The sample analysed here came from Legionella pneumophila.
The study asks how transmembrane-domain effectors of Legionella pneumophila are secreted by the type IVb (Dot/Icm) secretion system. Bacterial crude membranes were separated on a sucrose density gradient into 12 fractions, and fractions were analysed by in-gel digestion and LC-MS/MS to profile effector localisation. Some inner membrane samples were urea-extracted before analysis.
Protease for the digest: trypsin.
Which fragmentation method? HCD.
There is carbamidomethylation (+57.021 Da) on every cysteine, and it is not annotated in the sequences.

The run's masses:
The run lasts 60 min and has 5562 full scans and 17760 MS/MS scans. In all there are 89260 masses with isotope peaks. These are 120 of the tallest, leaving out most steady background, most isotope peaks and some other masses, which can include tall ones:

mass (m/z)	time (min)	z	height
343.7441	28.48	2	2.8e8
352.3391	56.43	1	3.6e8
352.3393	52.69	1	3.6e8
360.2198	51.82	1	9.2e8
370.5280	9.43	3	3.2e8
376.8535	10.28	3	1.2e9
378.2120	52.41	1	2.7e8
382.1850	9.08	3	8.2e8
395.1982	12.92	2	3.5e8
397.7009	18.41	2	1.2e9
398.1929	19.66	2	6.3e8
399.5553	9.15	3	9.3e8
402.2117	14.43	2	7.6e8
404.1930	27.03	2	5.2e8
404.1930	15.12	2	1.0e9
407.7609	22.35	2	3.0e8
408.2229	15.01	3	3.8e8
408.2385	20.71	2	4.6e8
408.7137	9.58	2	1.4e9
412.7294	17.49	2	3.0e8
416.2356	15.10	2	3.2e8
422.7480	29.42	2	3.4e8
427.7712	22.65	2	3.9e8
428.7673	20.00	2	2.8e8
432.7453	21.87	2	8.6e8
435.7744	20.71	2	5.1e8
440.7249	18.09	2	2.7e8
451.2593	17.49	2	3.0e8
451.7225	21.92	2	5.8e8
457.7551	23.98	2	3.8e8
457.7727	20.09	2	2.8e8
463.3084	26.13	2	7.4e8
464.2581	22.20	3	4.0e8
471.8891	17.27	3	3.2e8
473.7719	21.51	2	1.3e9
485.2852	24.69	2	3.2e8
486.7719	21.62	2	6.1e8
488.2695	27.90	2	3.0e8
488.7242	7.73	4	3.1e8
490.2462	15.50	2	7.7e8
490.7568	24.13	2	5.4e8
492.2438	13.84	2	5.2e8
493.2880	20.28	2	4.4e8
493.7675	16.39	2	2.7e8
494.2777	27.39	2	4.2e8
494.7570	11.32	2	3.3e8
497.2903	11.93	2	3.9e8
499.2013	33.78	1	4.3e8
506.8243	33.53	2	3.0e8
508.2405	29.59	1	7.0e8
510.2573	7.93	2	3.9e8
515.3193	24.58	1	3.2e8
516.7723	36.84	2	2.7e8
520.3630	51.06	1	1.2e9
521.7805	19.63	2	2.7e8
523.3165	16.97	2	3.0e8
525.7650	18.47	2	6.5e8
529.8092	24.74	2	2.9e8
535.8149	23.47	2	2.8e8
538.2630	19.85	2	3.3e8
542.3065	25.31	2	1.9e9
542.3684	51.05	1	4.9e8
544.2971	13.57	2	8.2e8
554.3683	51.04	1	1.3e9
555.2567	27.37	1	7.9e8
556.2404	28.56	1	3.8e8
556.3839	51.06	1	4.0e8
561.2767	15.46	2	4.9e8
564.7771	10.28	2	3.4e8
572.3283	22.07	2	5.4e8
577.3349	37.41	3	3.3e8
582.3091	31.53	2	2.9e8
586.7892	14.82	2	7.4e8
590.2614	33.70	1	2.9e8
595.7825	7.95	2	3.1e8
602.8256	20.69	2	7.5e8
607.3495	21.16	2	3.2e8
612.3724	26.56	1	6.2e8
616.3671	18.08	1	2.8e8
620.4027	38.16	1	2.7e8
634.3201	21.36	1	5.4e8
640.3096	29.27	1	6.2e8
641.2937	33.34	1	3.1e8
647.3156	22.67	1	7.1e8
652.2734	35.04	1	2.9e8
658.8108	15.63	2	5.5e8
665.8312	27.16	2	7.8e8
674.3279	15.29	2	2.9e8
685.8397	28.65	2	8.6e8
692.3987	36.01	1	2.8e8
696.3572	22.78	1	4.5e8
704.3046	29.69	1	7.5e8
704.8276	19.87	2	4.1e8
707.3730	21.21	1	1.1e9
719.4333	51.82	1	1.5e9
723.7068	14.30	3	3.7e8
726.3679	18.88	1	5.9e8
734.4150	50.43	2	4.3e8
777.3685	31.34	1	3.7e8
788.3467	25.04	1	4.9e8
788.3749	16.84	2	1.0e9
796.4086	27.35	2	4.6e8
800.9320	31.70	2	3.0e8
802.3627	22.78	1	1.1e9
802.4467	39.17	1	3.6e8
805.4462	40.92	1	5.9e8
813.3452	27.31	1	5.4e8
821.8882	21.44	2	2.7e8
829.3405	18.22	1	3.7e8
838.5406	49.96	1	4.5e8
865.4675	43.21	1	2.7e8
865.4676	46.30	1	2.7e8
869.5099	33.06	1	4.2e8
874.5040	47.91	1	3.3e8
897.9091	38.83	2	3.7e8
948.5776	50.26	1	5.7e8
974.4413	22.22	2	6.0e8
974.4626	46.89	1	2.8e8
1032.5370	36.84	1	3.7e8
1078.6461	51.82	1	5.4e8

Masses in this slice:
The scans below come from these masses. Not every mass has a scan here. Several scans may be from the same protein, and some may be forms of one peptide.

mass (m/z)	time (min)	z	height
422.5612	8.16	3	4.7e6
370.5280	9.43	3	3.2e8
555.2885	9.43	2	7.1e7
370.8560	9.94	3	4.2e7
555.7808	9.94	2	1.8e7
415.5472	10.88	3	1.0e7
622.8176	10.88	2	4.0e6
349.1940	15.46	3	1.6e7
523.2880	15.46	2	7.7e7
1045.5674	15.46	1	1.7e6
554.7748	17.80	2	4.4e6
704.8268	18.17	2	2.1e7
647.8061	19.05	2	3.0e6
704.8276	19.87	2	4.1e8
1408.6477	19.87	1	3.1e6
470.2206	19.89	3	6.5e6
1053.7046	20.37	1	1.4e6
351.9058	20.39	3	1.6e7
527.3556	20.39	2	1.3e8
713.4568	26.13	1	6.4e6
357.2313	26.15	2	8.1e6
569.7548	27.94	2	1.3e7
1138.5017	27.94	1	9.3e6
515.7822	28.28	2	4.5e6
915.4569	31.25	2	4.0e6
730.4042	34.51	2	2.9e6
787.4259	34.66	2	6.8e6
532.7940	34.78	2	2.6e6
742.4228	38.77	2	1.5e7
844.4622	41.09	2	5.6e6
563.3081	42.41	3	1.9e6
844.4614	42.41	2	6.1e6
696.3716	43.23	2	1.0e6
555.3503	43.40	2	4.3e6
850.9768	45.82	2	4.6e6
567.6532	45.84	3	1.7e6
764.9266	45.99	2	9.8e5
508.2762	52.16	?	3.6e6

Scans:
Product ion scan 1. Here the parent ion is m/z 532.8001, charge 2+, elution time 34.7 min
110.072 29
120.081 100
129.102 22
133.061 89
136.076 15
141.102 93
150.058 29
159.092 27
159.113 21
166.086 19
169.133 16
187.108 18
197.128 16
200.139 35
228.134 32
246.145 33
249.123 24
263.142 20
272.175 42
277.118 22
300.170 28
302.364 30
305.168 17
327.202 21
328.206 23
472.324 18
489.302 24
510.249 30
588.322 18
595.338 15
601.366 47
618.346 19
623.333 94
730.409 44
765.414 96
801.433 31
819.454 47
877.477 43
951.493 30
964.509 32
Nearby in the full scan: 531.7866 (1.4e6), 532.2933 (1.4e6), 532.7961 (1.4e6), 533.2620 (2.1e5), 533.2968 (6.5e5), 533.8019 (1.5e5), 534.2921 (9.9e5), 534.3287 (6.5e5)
What each peak is: y1 (133.061) | y2 (246.145) | b4 (510.249) | b5 (623.333) | b7 (819.454) | y2-H2O (228.134) | y3-H2O (327.202) | a5 (595.338) | imm H (110.072)
Proposed sequence: HLQMLPVIN (98%)
From: Spermidine synthase (JBJ86_09185, A0AAN5PH18)

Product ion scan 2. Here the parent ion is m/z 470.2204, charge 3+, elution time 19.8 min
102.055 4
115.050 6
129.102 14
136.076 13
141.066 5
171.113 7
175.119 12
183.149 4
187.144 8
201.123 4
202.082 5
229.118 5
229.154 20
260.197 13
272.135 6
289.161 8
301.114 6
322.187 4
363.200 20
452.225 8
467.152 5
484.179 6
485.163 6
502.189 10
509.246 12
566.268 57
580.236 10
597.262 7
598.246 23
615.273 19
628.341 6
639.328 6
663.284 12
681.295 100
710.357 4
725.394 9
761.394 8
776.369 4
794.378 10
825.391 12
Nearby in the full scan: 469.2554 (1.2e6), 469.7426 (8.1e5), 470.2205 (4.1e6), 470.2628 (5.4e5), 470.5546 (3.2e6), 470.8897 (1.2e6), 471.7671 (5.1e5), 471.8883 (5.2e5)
What each peak is: y1 (175.119) | y2 (289.161) | y3 (452.225) | y4 (509.246) | y5 (566.268) | y6 (681.295) | y7 (794.378) | b2 (115.050) | b4 (301.114) | b6 (502.189) | b7 (615.273) | y2-NH3 (272.135) | y6-H2O (663.284) | y7-H2O (776.369) | b6-H2O (484.179) | b6-NH3 (485.163) | b7-H2O (597.262) | b7-NH3 (598.246) | int ID-CO (201.123) | int SN (202.082) | int ID (229.118) | imm Y (136.076)
Proposed sequence: GGADSNLIDGGYNR (99%)
From: Uncharacterized protein (C3928_07205, A0A0C9MJM3)

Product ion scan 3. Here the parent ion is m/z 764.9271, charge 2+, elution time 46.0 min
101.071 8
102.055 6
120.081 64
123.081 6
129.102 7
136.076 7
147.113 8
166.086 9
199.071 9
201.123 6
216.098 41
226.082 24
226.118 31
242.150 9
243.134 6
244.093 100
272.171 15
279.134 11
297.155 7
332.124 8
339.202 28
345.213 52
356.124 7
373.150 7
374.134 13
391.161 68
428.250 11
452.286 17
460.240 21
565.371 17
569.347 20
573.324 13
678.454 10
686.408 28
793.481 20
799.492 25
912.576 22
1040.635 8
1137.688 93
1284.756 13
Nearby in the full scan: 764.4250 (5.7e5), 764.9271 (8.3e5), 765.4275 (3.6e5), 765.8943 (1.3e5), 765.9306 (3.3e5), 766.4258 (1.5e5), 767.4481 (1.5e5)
What each peak is: y1 (147.113) | y3 (345.213) | y4 (460.240) | y5 (573.324) | y6 (686.408) | y7 (799.492) | y8 (912.576) | y9 (1040.635) | y10 (1137.688) | y10++ (569.347) | y11 (1284.756) | b2 (244.093) | b3 (391.161) | y1-H2O (129.102) | b2-H2O (226.082) | b3-H2O (373.150) | b3-NH3 (374.134) | a2 (216.098) | int PQ (226.118) | int QL (242.150) | int PQL (339.202) | int PQLI (452.286) | int PQLIL (565.371) | int PQLILI (678.454) | imm Q (101.071) | imm E (102.055) | imm F (120.081)
Proposed sequence: NEFPQLILIDPTK picked at isotope +1 (99%)
From: Acyltransferase (C3928_04610, A0A2S6F1K5)

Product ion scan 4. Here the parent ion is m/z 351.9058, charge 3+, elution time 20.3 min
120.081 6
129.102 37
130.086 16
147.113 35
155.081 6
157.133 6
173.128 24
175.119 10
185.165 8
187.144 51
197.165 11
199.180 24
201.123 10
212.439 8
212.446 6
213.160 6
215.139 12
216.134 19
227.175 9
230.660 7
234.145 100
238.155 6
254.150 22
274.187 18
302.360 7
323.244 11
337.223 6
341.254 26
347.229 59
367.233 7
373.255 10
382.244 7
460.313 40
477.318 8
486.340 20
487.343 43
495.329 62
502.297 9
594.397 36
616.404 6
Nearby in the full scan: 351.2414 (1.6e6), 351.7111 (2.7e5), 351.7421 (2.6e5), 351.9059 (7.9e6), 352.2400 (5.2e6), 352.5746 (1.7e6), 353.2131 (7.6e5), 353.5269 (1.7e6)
What each peak is: y1 (147.113) | y2 (234.145) | y3 (347.229) | y4 (460.313) | y4++ (230.660) | y6 (616.404) | b3 (341.254) | b5 (495.329) | b6 (594.397) | y1-H2O (129.102) | y1-NH3 (130.086) | y2-H2O (216.134) | b3-H2O (323.244) | b5-H2O (477.318) | int PG (155.081) | int IS-CO (173.128) | int VI-CO (185.165) | int II-CO (199.180) | int IS (201.123) | int VI (213.160) | int II (227.175) | int PGV (254.150) | int VIPG (367.233)
Proposed sequence: KVIPGVIISK (99%)
From: Uncharacterized protein (C3928_07205, A0A0C9MJM3)

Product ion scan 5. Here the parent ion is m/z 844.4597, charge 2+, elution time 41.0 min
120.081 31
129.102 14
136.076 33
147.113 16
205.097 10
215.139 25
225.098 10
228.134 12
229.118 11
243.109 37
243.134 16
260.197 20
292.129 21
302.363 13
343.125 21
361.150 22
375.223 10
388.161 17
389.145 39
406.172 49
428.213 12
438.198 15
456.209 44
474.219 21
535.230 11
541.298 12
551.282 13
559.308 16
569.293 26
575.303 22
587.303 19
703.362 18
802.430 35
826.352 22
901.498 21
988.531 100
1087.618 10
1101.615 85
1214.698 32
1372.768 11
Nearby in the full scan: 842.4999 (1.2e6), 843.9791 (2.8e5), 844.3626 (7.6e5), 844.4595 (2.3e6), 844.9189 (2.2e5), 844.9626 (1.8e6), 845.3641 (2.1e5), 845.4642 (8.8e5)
What each peak is: y1 (147.113) | y2 (260.197) | y3 (375.223) | y5 (575.303) | y6 (703.362) | y7 (802.430) | y8 (901.498) | y9 (988.531) | y10 (1101.615) | y11 (1214.698) | y13 (1372.768) | b2 (229.118) | b5 (474.219) | b6 (587.303) | y1-H2O (129.102) | b5-H2O (456.209) | b6-H2O (569.293) | a6 (559.308) | int TI (215.139) | int VQ (228.134) | int VQAE (428.213)
Proposed sequence: LN(deam)SGTIISVVQAEDLK (98%)
From: Uncharacterized protein (C3928_07205, A0A0C9MJM3)

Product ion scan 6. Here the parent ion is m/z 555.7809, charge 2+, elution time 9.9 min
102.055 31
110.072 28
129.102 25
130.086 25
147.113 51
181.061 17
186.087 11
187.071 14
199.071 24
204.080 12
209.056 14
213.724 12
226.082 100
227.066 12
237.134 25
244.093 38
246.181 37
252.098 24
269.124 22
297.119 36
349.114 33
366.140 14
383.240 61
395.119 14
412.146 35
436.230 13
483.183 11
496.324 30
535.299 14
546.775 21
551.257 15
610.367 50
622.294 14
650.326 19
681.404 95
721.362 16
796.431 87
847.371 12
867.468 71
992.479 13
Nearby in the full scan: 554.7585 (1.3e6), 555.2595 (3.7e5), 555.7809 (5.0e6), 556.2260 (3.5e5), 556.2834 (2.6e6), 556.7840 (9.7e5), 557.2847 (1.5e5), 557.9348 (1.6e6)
What each peak is: y1 (147.113) | y2 (246.181) | y3 (383.240) | y4 (496.324) | y5 (610.367) | y6 (681.404) | y7 (796.431) | y8 (867.468) | b2 (244.093) | y1-H2O (129.102) | y1-NH3 (130.086) | b2-H2O (226.082) | b2-NH3 (227.066) | b3-H2O (297.119) | b4-H2O (412.146) | b5-H2O (483.183) | b8-H2O (847.371) | a1 (102.055) | p-H2O++ (546.775) | int NA (186.087) | int AD (187.071) | int HV (237.134) | int ANLH (436.230) | imm H (110.072)
Proposed sequence: Q(deam)NADANLHVK (95%)
From: Uncharacterized protein (C3928_07205, A0A0C9MJM3)

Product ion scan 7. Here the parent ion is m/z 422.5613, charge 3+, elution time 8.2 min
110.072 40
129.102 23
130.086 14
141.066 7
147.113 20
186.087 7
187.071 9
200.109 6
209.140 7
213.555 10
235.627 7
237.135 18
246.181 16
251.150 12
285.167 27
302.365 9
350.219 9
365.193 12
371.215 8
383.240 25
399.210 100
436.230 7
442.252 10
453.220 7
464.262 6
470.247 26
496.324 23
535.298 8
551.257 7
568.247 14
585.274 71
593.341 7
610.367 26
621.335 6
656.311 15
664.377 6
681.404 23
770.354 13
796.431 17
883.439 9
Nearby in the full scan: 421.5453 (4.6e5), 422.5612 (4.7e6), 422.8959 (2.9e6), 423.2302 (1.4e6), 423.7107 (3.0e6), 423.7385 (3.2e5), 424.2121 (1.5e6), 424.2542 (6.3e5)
Against scan 6, the neutral mass is about 155.11 Da heavier. Shared peaks include that scan's y1, y2, y3, y4, y5, y6 and y7. Shifted by that mass: that scan's b2 to 399.210 (b3 here).
What each peak is: y1 (147.113) | y2 (246.181) | y3 (383.240) | y4 (496.324) | y5 (610.367) | y6 (681.404) | y7 (796.431) | b2 (285.167) | b3 (399.210) | b3++ (200.109) | b4 (470.247) | b4++ (235.627) | b5 (585.274) | b6 (656.311) | b7 (770.354) | b8 (883.439) | y1-H2O (129.102) | y1-NH3 (130.086) | y5-NH3 (593.341) | y6-NH3 (664.377) | b4-NH3 (453.220) | b5-NH3 (568.247) | a3 (371.215) | a4 (442.252) | int NA (186.087) | int AD (187.071) | int HV-CO (209.140) | int HV (237.135) | int LH (251.150) | int LHV (350.219) | int NLH (365.193) | int ANLH (436.230) | int NLHV (464.262) | imm H (110.072)
Proposed sequence: RQNADANLHVK (99%)
From: Uncharacterized protein (C3928_07205, A0A0C9MJM3)

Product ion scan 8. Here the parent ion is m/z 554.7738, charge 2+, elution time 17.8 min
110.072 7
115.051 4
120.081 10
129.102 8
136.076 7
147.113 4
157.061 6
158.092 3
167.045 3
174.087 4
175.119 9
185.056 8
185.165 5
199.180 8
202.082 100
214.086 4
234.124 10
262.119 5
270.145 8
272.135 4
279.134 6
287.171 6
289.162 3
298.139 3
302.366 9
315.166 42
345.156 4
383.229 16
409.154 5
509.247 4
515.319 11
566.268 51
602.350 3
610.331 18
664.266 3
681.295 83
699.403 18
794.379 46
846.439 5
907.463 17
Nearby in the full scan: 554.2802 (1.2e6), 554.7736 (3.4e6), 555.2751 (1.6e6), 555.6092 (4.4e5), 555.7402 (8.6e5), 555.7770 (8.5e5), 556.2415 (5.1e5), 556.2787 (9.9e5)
Relative to scan 2, this peptide measures about 300.11 Da lighter. Recurring here: scan 2's y1, y2, y4, y5, y6 and y7. Moved by the same mass: scan 2's b6 to 202.082 (b2 here), b7 to 315.166 (b3 here).
What each peak is: y1 (175.119) | y2 (289.162) | y4 (509.247) | y5 (566.268) | y6 (681.295) | y7 (794.379) | y8 (907.463) | b2 (202.082) | b3 (315.166) | y1-NH3 (158.092) | y2-NH3 (272.135) | y6-NH3 (664.266) | b2-NH3 (185.056) | b3-NH3 (298.139) | a2 (174.087) | a3 (287.171) | int GG (115.051) | imm Y (136.076)
Proposed sequence: SNLIDGGYNR (99%)
From: Uncharacterized protein (C3928_07205, A0A0C9MJM3)

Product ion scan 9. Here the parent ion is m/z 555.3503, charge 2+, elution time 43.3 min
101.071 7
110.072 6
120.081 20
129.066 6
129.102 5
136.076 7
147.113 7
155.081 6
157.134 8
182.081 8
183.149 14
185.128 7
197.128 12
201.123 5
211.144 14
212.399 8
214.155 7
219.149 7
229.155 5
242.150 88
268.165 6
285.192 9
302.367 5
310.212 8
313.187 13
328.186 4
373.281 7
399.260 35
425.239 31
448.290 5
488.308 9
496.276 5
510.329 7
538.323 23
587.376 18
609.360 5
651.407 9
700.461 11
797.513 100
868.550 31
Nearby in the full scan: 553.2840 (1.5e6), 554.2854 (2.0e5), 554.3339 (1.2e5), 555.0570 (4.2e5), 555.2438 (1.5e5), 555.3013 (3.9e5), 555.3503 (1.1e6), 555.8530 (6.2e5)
What each peak is: y1 (147.113) | y3 (373.281) | y4 (488.308) | y5 (587.376) | y6 (700.461) | y7 (797.513) | y7++ (399.260) | y8 (868.550) | b2 (129.066) | b3 (242.150) | b4 (313.187) | y1-H2O (129.102) | a2 (101.071) | a3 (214.155) | a4 (285.192) | int AI-CO (157.134) | int PI-CO (183.149) | int AI (185.128) | int PI (211.144) | int PIV (310.212) | int IVD (328.186) | int PIVD (425.239) | int PIVDI (538.323) | int PIVDIL (651.407)
Proposed sequence: GAIAPIVDILK (99%)
From: Spermidine synthase (JBJ86_09185, A0AAN5PH18)

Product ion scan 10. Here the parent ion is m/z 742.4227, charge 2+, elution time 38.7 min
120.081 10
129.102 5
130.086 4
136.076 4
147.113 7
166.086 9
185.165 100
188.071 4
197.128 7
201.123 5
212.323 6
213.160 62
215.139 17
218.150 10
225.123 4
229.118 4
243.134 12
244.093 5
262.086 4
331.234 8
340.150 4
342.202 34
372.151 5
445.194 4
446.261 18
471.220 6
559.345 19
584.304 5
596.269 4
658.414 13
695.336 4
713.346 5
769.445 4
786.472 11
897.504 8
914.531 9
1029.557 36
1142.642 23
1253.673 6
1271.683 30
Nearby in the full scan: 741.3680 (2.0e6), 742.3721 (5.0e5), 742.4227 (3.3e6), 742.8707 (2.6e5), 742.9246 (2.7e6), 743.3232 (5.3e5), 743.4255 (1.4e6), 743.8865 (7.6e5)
What each peak is: y1 (147.113) | y2 (218.150) | y3 (331.234) | y4 (446.261) | y5 (559.345) | y6 (658.414) | y7 (786.472) | y8 (914.531) | y9 (1029.557) | y10 (1142.642) | y11 (1271.683) | b2 (213.160) | b3 (342.202) | y1-H2O (129.102) | y1-NH3 (130.086) | y2-NH3 (201.123) | y7-NH3 (769.445) | y8-NH3 (897.504) | y11-H2O (1253.673) | a2 (185.165) | int IE-CO (215.139) | int IE-H2O (225.123) | int ID (229.118) | int IE (243.134) | int DQ (244.093) | int DQQ (372.151) | int DQQV (471.220)
Proposed sequence: VIEIDQQVIDLAK (99%)
From: Spermidine synthase (JBJ86_09185, A0AAN5PH18)

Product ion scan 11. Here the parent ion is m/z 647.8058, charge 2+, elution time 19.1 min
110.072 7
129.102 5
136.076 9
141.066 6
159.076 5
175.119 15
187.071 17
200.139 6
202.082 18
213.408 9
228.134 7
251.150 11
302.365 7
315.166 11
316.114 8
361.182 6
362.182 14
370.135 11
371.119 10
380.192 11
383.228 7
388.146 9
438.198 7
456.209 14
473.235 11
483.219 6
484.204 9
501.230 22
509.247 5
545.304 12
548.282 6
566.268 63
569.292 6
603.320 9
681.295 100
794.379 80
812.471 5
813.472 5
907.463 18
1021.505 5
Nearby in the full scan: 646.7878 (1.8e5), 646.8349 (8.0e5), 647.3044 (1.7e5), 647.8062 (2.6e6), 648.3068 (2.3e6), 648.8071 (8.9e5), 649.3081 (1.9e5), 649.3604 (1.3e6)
Against scan 2, this peptide measures about 114.04 Da lighter. The peaks in common include that scan's y1, y4, y5, y6 and y7. Shifted by that mass: that scan's b4 to 187.071 (b2 here), b6 to 388.146 (b4 here), b7 to 501.230 (b5 here).
What each peak is: y1 (175.119) | y4 (509.247) | y5 (566.268) | y6 (681.295) | y7 (794.379) | y8 (907.463) | y9 (1021.505) | b2 (187.071) | b4 (388.146) | b5 (501.230) | b4-H2O (370.135) | b4-NH3 (371.119) | b5-H2O (483.219) | b5-NH3 (484.204) | a2 (159.076) | a5 (473.235) | int NL-CO (200.139) | int SN (202.082) | int NL (228.134) | int SNL (315.166) | imm Y (136.076)
Proposed sequence: ADSNLIDGGYNR (99%)
From: Uncharacterized protein (C3928_07205, A0A0C9MJM3)

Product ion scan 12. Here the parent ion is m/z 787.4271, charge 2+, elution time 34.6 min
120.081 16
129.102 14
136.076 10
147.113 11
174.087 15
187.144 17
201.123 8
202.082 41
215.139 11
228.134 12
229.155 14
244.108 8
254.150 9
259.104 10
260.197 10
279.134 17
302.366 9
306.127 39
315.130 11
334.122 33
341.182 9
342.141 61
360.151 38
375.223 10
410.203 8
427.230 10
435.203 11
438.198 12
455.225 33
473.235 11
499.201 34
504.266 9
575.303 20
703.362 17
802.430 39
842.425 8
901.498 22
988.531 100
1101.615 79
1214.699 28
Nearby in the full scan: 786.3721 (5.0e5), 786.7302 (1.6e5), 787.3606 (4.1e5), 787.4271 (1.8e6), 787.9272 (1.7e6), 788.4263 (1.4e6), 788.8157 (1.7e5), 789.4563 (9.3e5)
Relative to scan 5, the neutral mass is about 114.07 Da lighter. Recurring here: scan 5's y3, y5, y6, y7, y8, y9, y10 and y11. Moved by the same mass: scan 5's b5 to 360.151 (b4 here), b6 to 473.235 (b5 here).
What each peak is: y1 (147.113) | y2 (260.197) | y3 (375.223) | y4 (504.266) | y5 (575.303) | y6 (703.362) | y7 (802.430) | y8 (901.498) | y9 (988.531) | y10 (1101.615) | y11 (1214.699) | b2 (202.082) | b3 (259.104) | b4 (360.151) | b5 (473.235) | y1-H2O (129.102) | b4-H2O (342.141) | b5-H2O (455.225) | a2 (174.087) | int TI-CO (187.144) | int IS (201.123) | int TI (215.139) | int VQ (228.134)
Proposed sequence: NSGTIISVVQAEDLK (99%)
From: Uncharacterized protein (C3928_07205, A0A0C9MJM3)

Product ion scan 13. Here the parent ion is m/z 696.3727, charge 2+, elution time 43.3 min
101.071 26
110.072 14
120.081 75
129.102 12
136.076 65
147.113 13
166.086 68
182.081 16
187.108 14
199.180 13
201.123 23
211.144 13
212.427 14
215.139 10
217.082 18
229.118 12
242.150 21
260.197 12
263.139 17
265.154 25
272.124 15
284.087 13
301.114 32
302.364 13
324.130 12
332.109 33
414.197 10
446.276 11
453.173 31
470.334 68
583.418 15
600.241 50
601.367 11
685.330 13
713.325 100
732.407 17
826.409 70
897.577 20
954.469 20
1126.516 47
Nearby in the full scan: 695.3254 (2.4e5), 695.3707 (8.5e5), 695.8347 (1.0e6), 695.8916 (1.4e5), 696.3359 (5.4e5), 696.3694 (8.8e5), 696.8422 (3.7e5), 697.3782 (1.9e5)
What each peak is: y1 (147.113) | y2 (260.197) | y4 (470.334) | y5 (583.418) | y8 (897.577) | b2 (217.082) | b3 (332.109) | y1-H2O (129.102) | imm Y (136.076)
Proposed sequence: TDDYSNIIPLLK (99%)
From: Spermidine synthase (JBJ86_09185, A0AAN5PH18)

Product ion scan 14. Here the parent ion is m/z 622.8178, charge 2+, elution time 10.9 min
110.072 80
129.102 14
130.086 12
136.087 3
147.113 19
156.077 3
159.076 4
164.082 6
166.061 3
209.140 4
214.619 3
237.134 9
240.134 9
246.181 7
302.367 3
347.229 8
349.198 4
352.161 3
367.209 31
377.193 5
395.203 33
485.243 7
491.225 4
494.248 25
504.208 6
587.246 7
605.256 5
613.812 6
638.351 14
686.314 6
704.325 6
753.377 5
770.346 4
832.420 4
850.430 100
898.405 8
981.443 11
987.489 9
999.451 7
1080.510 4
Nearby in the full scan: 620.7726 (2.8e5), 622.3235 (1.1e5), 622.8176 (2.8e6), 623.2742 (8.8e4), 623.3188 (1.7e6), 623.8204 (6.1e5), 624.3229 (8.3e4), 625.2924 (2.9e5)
What each peak is: y1 (147.113) | y2 (246.181) | y3 (347.229) | y5 (638.351) | y6 (753.377) | y6++ (377.193) | y7 (850.430) | y8 (987.489) | y8++ (494.248) | b2 (159.076) | b4 (395.203) | b7 (770.346) | b8 (898.405) | b9 (999.451) | y1-H2O (129.102) | y1-NH3 (130.086) | y7-H2O (832.420) | y8-H2O++ (485.243) | b3-H2O (240.134) | b9-H2O (981.443) | b9-H2O++ (491.225) | b10-H2O (1080.510) | a4 (367.209) | p-H2O++ (613.812) | int VH-CO (209.140) | int VH (237.134) | int PDYQ (504.208) | int PDYQT (605.256) | int PDYQTV (704.325) | imm H (110.072)
Proposed sequence: ASVHPDYQTVK (99%)
From: Large ribosomal subunit protein bL31 (rpmE, Q5ZXT1)

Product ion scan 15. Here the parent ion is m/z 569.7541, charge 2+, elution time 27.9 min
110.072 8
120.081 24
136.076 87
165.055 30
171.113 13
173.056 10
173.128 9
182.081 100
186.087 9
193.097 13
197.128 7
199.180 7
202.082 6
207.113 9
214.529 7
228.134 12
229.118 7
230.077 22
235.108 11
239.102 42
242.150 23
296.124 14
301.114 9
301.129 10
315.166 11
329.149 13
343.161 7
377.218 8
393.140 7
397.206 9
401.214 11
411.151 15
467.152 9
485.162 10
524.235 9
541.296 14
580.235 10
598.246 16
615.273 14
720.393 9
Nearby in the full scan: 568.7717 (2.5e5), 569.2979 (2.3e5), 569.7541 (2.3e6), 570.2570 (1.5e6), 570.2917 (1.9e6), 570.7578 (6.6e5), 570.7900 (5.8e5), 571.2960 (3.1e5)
Against scan 2, the neutral mass is about 270.15 Da lighter. Shared peaks include scan 2's b4 and b7. Shifted by that mass: that scan's y3 to 182.081 (y1 here), y4 to 239.102 (y2 here), y5 to 296.124 (y3 here), y6 to 411.151 (y4 here), y7 to 524.235 (y5 here).
What each peak is: y1 (182.081) | y2 (239.102) | y3 (296.124) | y4 (411.151) | y5 (524.235) | b3 (186.087) | b4 (301.114) | b7 (615.273) | y4-H2O (393.140) | b6-NH3 (485.162) | b7-NH3 (598.246) | int DG (173.056) | int SN (202.082) | int NL (228.134) | int ID (229.118) | int DGG (230.077) | int SNL (315.166) | int IDGG (343.161) | imm Y (136.076)
Proposed sequence: GGADSNLIDGGY (99%)
From: Uncharacterized protein (C3928_07205, A0A0C9MJM3)

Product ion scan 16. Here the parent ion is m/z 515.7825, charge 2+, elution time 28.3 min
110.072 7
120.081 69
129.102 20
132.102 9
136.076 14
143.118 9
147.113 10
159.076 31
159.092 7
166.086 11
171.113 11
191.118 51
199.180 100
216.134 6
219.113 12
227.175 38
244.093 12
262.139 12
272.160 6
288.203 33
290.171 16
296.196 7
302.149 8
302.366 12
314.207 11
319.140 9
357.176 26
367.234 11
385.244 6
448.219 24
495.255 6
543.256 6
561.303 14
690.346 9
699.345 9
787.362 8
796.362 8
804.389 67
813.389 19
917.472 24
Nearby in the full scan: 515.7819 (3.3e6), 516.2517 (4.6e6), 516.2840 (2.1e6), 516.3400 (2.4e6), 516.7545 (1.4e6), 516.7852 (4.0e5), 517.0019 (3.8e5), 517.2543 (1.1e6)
What each peak is: y1 (147.113) | y2 (262.139) | y3 (448.219) | y4 (561.303) | y5 (690.346) | y6 (804.389) | y7 (917.472) | b2 (227.175) | y1-H2O (129.102) | y6-NH3 (787.362) | a2 (199.180) | int NE (244.093) | int INE (357.176) | int NELW (543.256) | imm W (159.092)
Proposed sequence: IINELWDK (99%)
From: MBL fold metallo-hydrolase (JBK99_10760, A0AAN5TAP9)

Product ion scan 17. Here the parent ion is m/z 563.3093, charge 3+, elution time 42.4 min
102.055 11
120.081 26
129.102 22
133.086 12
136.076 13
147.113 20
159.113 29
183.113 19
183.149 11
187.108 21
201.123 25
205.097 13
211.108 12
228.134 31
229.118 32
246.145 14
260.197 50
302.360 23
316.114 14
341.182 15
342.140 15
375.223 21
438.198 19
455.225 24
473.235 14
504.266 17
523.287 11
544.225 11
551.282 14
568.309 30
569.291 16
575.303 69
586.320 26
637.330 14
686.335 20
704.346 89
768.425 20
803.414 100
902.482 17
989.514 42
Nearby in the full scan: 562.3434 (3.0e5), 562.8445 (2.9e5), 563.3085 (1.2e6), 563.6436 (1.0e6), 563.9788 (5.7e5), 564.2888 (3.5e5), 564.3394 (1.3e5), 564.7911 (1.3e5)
The same neutral mass as scan 5, in a different charge state. A modification may sit on another residue here, which would move the fragments between the two sites. Shared peaks include scan 5's y1, y2, y3 and y5.
What each peak is: y1 (147.113) | y2 (260.197) | y3 (375.223) | y4 (504.266) | y5 (575.303) | y6 (704.346) | y7 (803.414) | y8 (902.482) | y9 (989.514) | b2 (228.134) | b5 (473.235) | b6 (586.320) | y1-H2O (129.102) | y6-H2O (686.335) | b2-NH3 (211.108) | b5-H2O (455.225) | b6-H2O (568.309) | b6-NH3 (569.291) | b8-H2O (768.425) | int SV-CO (159.113) | int IS-H2O (183.113) | int SV (187.108) | int IS (201.123) | int VQ(deam) (229.118) | int AED (316.114) | imm E (102.055)
Proposed sequence: LNSGTIISVVQ(deam)AEDLK (99%)
From: Uncharacterized protein (C3928_07205, A0A0C9MJM3)

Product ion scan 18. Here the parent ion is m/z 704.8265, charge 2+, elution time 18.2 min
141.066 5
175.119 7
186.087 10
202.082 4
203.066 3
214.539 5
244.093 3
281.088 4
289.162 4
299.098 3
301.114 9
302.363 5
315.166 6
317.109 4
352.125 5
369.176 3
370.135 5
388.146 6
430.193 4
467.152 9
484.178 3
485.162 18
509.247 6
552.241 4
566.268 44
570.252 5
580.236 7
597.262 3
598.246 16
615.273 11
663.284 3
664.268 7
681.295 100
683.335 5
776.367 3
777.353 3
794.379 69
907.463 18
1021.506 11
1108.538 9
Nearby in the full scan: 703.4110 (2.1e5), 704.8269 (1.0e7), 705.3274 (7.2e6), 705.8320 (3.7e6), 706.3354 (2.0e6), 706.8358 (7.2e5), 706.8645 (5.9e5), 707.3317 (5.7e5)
The same neutral mass as scan 2, at another charge, but 2 min earlier. Recurring here: scan 2's b4, b7, y1, y2, y4, y5, y6 and y7.
What each peak is: y1 (175.119) | y2 (289.162) | y4 (509.247) | y5 (566.268) | y6 (681.295) | y7 (794.379) | y8 (907.463) | y9 (1021.506) | y10 (1108.538) | b3 (186.087) | b4 (301.114) | b5 (388.146) | b7 (615.273) | y6-H2O (663.284) | y6-NH3 (664.268) | y7-H2O (776.367) | y7-NH3 (777.353) | b5-H2O (370.135) | b6-H2O (484.178) | b6-NH3 (485.162) | b7-H2O (597.262) | b7-NH3 (598.246) | int SN (202.082) | int DS (203.066) | int GAD (244.093) | int DSN-H2O (299.098) | int SNL (315.166) | int DSN (317.109) | int DSNL (430.193)
Proposed sequence: GGADSNLIDGGYNR (99%)
From: Uncharacterized protein (C3928_07205, A0A0C9MJM3)

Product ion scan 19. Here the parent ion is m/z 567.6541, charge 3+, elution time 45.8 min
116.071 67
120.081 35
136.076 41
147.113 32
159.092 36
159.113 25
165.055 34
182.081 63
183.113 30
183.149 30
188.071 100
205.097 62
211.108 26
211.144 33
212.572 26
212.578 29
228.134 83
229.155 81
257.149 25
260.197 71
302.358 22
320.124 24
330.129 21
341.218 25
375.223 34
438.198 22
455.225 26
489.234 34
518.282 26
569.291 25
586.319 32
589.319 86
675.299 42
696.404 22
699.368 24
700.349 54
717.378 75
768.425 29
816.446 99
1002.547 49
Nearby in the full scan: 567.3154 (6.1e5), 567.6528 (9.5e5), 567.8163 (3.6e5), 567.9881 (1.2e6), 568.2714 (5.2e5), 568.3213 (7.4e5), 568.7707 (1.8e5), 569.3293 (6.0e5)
Relative to scan 17, the neutral mass is about 13.03 Da heavier. Shared peaks include scan 17's b2, b6, y1, y2 and y3. Moved by the same mass: that scan's y6 to 717.378, y7 to 816.446, y9 to 1002.547.
What each peak is: y1 (147.113) | y2 (260.197) | y3 (375.223) | y4 (518.282) | y5 (589.319) | y6 (717.378) | y7 (816.446) | y9 (1002.547) | b2 (228.134) | b6 (586.319) | y6-H2O (699.368) | y6-NH3 (700.349) | b2-NH3 (211.108) | b5-H2O (455.225) | b6-NH3 (569.291) | b8-H2O (768.425) | int AE(me)D (330.129)
Proposed sequence: LNSGTIISVVQAE(me)DLK (90%)
From: Uncharacterized protein (C3928_07205, A0A0C9MJM3)

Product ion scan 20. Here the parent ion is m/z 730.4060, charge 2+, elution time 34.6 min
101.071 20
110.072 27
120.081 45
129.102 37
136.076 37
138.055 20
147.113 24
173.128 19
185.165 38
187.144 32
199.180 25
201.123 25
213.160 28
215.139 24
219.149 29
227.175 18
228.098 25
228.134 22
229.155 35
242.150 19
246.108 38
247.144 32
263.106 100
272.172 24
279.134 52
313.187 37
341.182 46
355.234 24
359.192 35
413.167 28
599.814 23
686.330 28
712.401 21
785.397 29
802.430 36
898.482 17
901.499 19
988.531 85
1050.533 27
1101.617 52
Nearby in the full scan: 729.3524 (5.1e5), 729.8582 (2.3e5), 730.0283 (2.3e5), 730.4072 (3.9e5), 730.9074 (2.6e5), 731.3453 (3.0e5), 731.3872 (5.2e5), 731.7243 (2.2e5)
Against scan 12, this peptide measures about 114.04 Da lighter. Shared peaks include scan 12's y1, y7, y8, y9 and y10. Shifted by that mass: scan 12's b4 to 246.108 (b3 here), b5 to 359.192 (b4 here).
What each peak is: y1 (147.113) | y7 (802.430) | y8 (901.499) | y9 (988.531) | y10 (1101.617) | b3 (246.108) | b4 (359.192) | y1-H2O (129.102) | y6-NH3 (686.330) | y7-NH3 (785.397) | b3-H2O (228.098) | b4-H2O (341.182) | imm Q (101.071)
Proposed sequence: SGTIISVVQAEDLK (90%)
From: Uncharacterized protein (C3928_07205, A0A0C9MJM3)

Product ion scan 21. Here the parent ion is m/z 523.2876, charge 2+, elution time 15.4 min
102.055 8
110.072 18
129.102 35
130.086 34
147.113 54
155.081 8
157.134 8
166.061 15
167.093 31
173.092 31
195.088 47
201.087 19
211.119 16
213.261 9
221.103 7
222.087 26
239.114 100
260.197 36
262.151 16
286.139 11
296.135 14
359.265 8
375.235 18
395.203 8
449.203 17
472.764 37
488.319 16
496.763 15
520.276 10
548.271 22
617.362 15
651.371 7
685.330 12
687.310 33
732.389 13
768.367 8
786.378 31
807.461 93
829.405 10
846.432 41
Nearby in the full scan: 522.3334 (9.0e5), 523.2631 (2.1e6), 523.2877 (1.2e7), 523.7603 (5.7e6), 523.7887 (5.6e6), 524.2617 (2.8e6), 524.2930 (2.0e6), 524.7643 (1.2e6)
What each peak is: y1 (147.113) | y2 (260.197) | y3 (359.265) | y5 (651.371) | y7 (807.461) | y8++ (472.764) | b2 (239.114) | b3 (296.135) | b4 (395.203) | b6 (687.310) | b7 (786.378) | y1-H2O (129.102) | y1-NH3 (130.086) | b2-H2O (221.103) | b7-H2O (768.367) | a2 (211.119) | int HG-CO (167.093) | int HG (195.088) | int GVE (286.139) | int GVEY (449.203) | imm E (102.055) | imm H (110.072)
Proposed sequence: THGVEYVIK (99%)
From: Uncharacterized protein (C3928_07205, A0A0C9MJM3)
Probable co-eluting peptide: AENDEILSR (2+, m/z 523.76): b2 (201.087) | y2 (262.151) | y3 (375.235) | y4 (488.319) | y5 (617.362) | y6 (732.389) | y7 (846.432)

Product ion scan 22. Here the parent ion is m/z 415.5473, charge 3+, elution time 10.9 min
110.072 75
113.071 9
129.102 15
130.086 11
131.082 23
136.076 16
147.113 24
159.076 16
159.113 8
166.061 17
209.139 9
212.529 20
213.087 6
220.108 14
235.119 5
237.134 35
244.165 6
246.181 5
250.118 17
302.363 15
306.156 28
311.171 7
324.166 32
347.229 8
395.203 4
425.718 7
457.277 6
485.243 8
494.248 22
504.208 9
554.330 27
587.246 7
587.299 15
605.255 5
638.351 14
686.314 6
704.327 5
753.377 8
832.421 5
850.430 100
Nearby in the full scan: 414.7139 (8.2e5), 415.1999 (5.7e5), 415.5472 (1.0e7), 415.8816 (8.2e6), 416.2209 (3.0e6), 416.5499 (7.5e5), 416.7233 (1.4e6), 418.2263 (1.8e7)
The same neutral mass as scan 14, at another charge and at about the same time. Recurring here: that scan's b4, y1, y2, y3, y5, y6, y7 and y8++.
What each peak is: y1 (147.113) | y2 (246.181) | y3 (347.229) | y5 (638.351) | y6 (753.377) | y7 (850.430) | y7++ (425.718) | y8++ (494.248) | y10++ (587.299) | b2 (159.076) | b4 (395.203) | y1-H2O (129.102) | y1-NH3 (130.086) | y4-H2O (457.277) | y7-H2O (832.421) | y8-H2O++ (485.243) | a2 (131.082) | int VH-CO (209.139) | int PD (213.087) | int HP (235.119) | int VH (237.134) | int SVH-H2O (306.156) | int SVH (324.166) | int PDYQ (504.208) | int PDYQT (605.255) | int PDYQTV (704.327) | imm H (110.072) | imm Y (136.076)
Proposed sequence: ASVHPDYQTVK (99%)
From: Large ribosomal subunit protein bL31 (rpmE, Q5ZXT1)

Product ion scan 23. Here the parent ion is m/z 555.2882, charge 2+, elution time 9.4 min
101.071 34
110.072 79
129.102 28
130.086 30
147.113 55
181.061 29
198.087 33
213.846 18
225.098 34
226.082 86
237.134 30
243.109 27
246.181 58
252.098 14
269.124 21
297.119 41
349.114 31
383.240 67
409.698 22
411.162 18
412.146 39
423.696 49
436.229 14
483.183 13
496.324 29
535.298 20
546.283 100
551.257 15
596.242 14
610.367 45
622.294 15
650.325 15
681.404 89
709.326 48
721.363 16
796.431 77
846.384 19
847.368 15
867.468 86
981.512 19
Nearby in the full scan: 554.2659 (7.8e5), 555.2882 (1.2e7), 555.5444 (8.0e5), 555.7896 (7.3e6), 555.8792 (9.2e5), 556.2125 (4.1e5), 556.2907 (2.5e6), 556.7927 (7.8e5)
Against scan 6, the neutral mass is about 0.99 Da lighter. Recurring here: scan 6's y1, y2, y3, y4, y5, y6, y7 and y8. Moved by the same mass: scan 6's b2 to 243.109.
What each peak is: y1 (147.113) | y2 (246.181) | y3 (383.240) | y4 (496.324) | y5 (610.367) | y6 (681.404) | y7 (796.431) | y8 (867.468) | y9 (981.512) | b2 (243.109) | y1-H2O (129.102) | y1-NH3 (130.086) | b2-H2O (225.098) | b2-NH3 (226.082) | b3-NH3 (297.119) | b4-H2O (411.162) | b4-NH3 (412.146) | b5-NH3 (483.183) | b6-H2O (596.242) | b7-H2O (709.326) | b8-H2O (846.384) | b8-NH3 (847.368) | b8-H2O++ (423.696) | a1 (101.071) | p-H2O++ (546.283) | int HV (237.134) | int ANLH (436.229) | imm H (110.072)
Proposed sequence: QNADANLHVK (99%)
From: Uncharacterized protein (C3928_07205, A0A0C9MJM3)

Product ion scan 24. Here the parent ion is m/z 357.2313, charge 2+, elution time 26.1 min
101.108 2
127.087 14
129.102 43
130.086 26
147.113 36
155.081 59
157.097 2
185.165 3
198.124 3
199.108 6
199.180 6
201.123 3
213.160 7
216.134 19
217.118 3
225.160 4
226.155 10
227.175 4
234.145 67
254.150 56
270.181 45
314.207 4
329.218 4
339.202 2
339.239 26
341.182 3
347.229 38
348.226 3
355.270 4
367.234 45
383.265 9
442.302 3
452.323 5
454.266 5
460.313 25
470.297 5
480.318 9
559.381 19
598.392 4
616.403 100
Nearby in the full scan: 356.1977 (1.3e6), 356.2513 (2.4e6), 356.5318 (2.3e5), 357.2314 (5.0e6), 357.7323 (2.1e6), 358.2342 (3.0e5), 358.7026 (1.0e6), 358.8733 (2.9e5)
Relative to scan 4, the neutral mass is about 340.25 Da lighter. Recurring here: scan 4's y1, y2, y3, y4 and y6. Shifted by that mass: that scan's b5 to 155.081 (b2 here), b6 to 254.150 (b3 here).
What each peak is: y1 (147.113) | y2 (234.145) | y3 (347.229) | y4 (460.313) | y5 (559.381) | y6 (616.403) | b2 (155.081) | b3 (254.150) | b4 (367.234) | b5 (480.318) | y1-H2O (129.102) | y1-NH3 (130.086) | y2-H2O (216.134) | y2-NH3 (217.118) | y3-H2O (329.218) | y4-H2O (442.302) | y6-H2O (598.392) | a2 (127.087) | a3 (226.155) | a4 (339.239) | a5 (452.323) | p-H2O++ (348.226) | int GV (157.097) | int VI-CO (185.165) | int II-CO (199.180) | int IS (201.123) | int VI (213.160) | int II (227.175) | int GVI (270.181) | int IIS (314.207) | int GVII (383.265) | imm K (101.108)
Proposed sequence: PGVIISK (99%)
From: Uncharacterized protein (C3928_07205, A0A0C9MJM3)

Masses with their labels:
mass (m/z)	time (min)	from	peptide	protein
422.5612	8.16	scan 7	RQNADANLHVK	Uncharacterized protein (A0A0C9MJM3)
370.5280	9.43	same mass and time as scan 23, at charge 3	QNADANLHVK	Uncharacterized protein (A0A0C9MJM3)
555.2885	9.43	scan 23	QNADANLHVK	Uncharacterized protein (A0A0C9MJM3)
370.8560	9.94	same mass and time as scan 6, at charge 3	Q(deam)NADANLHVK	Uncharacterized protein (A0A0C9MJM3)
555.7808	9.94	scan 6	Q(deam)NADANLHVK	Uncharacterized protein (A0A0C9MJM3)
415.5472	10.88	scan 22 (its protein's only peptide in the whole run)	ASVHPDYQTVK	rpmE (rests on one peptide)
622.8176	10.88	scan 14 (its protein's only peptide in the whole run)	ASVHPDYQTVK	rpmE (rests on one peptide)
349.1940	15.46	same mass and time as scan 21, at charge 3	THGVEYVIK	Uncharacterized protein (A0A0C9MJM3)
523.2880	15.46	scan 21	THGVEYVIK	Uncharacterized protein (A0A0C9MJM3)
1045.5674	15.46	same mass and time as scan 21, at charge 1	THGVEYVIK	Uncharacterized protein (A0A0C9MJM3)
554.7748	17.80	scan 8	SNLIDGGYNR	Uncharacterized protein (A0A0C9MJM3)
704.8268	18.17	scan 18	GGADSNLIDGGYNR	Uncharacterized protein (A0A0C9MJM3)
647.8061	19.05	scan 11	ADSNLIDGGYNR	Uncharacterized protein (A0A0C9MJM3)
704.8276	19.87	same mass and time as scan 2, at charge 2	GGADSNLIDGGYNR	Uncharacterized protein (A0A0C9MJM3)
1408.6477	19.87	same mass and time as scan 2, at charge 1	GGADSNLIDGGYNR	Uncharacterized protein (A0A0C9MJM3)
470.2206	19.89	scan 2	GGADSNLIDGGYNR	Uncharacterized protein (A0A0C9MJM3)
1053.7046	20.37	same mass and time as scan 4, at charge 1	KVIPGVIISK	Uncharacterized protein (A0A0C9MJM3)
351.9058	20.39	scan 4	KVIPGVIISK	Uncharacterized protein (A0A0C9MJM3)
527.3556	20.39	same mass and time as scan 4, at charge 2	KVIPGVIISK	Uncharacterized protein (A0A0C9MJM3)
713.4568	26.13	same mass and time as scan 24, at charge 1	PGVIISK	Uncharacterized protein (A0A0C9MJM3)
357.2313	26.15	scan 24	PGVIISK	Uncharacterized protein (A0A0C9MJM3)
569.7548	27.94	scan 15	GGADSNLIDGGY	Uncharacterized protein (A0A0C9MJM3)
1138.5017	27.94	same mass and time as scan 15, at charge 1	GGADSNLIDGGY	Uncharacterized protein (A0A0C9MJM3)
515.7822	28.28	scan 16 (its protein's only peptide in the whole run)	IINELWDK	MBL fold metallo-hydrolase (A0AAN5TAP9) (rests on one peptide)
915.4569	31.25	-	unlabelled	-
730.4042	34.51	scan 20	SGTIISVVQAEDLK	Uncharacterized protein (A0A0C9MJM3)
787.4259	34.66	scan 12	NSGTIISVVQAEDLK	Uncharacterized protein (A0A0C9MJM3)
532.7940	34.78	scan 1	HLQMLPVIN	Spermidine synthase (A0AAN5PH18)
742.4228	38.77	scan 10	VIEIDQQVIDLAK	Spermidine synthase (A0AAN5PH18)
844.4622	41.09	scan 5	LN(deam)SGTIISVVQAEDLK	Uncharacterized protein (A0A0C9MJM3)
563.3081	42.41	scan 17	LNSGTIISVVQ(deam)AEDLK	Uncharacterized protein (A0A0C9MJM3)
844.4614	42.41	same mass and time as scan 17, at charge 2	LNSGTIISVVQ(deam)AEDLK	Uncharacterized protein (A0A0C9MJM3)
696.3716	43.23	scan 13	TDDYSNIIPLLK	Spermidine synthase (A0AAN5PH18)
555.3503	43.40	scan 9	GAIAPIVDILK	Spermidine synthase (A0AAN5PH18)
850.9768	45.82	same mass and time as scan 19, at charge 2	LNSGTIISVVQAE(me)DLK	Uncharacterized protein (A0A0C9MJM3)
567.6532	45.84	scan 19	LNSGTIISVVQAE(me)DLK	Uncharacterized protein (A0A0C9MJM3)
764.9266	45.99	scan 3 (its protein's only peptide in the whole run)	NEFPQLILIDPTK picked at isotope +1	Acyltransferase (A0A2S6F1K5) (rests on one peptide)
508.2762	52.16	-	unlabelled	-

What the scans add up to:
- Scans 1, 9, 10 and 13: 4 peptides of Spermidine synthase (JBJ86_09185, A0AAN5PH18). These scans cover residues 506-516, 546-558, 636-644 and 703-714 of its 715 residues.
- Scans 2, 4, 5, 6, 7, 8, 11, 12, 15, 17, 18, 19, 20, 21, 23 and 24: 12 peptides of Uncharacterized protein (C3928_07205, A0A0C9MJM3). These scans cover residues 41-50 and 57-106 of its 132 residues.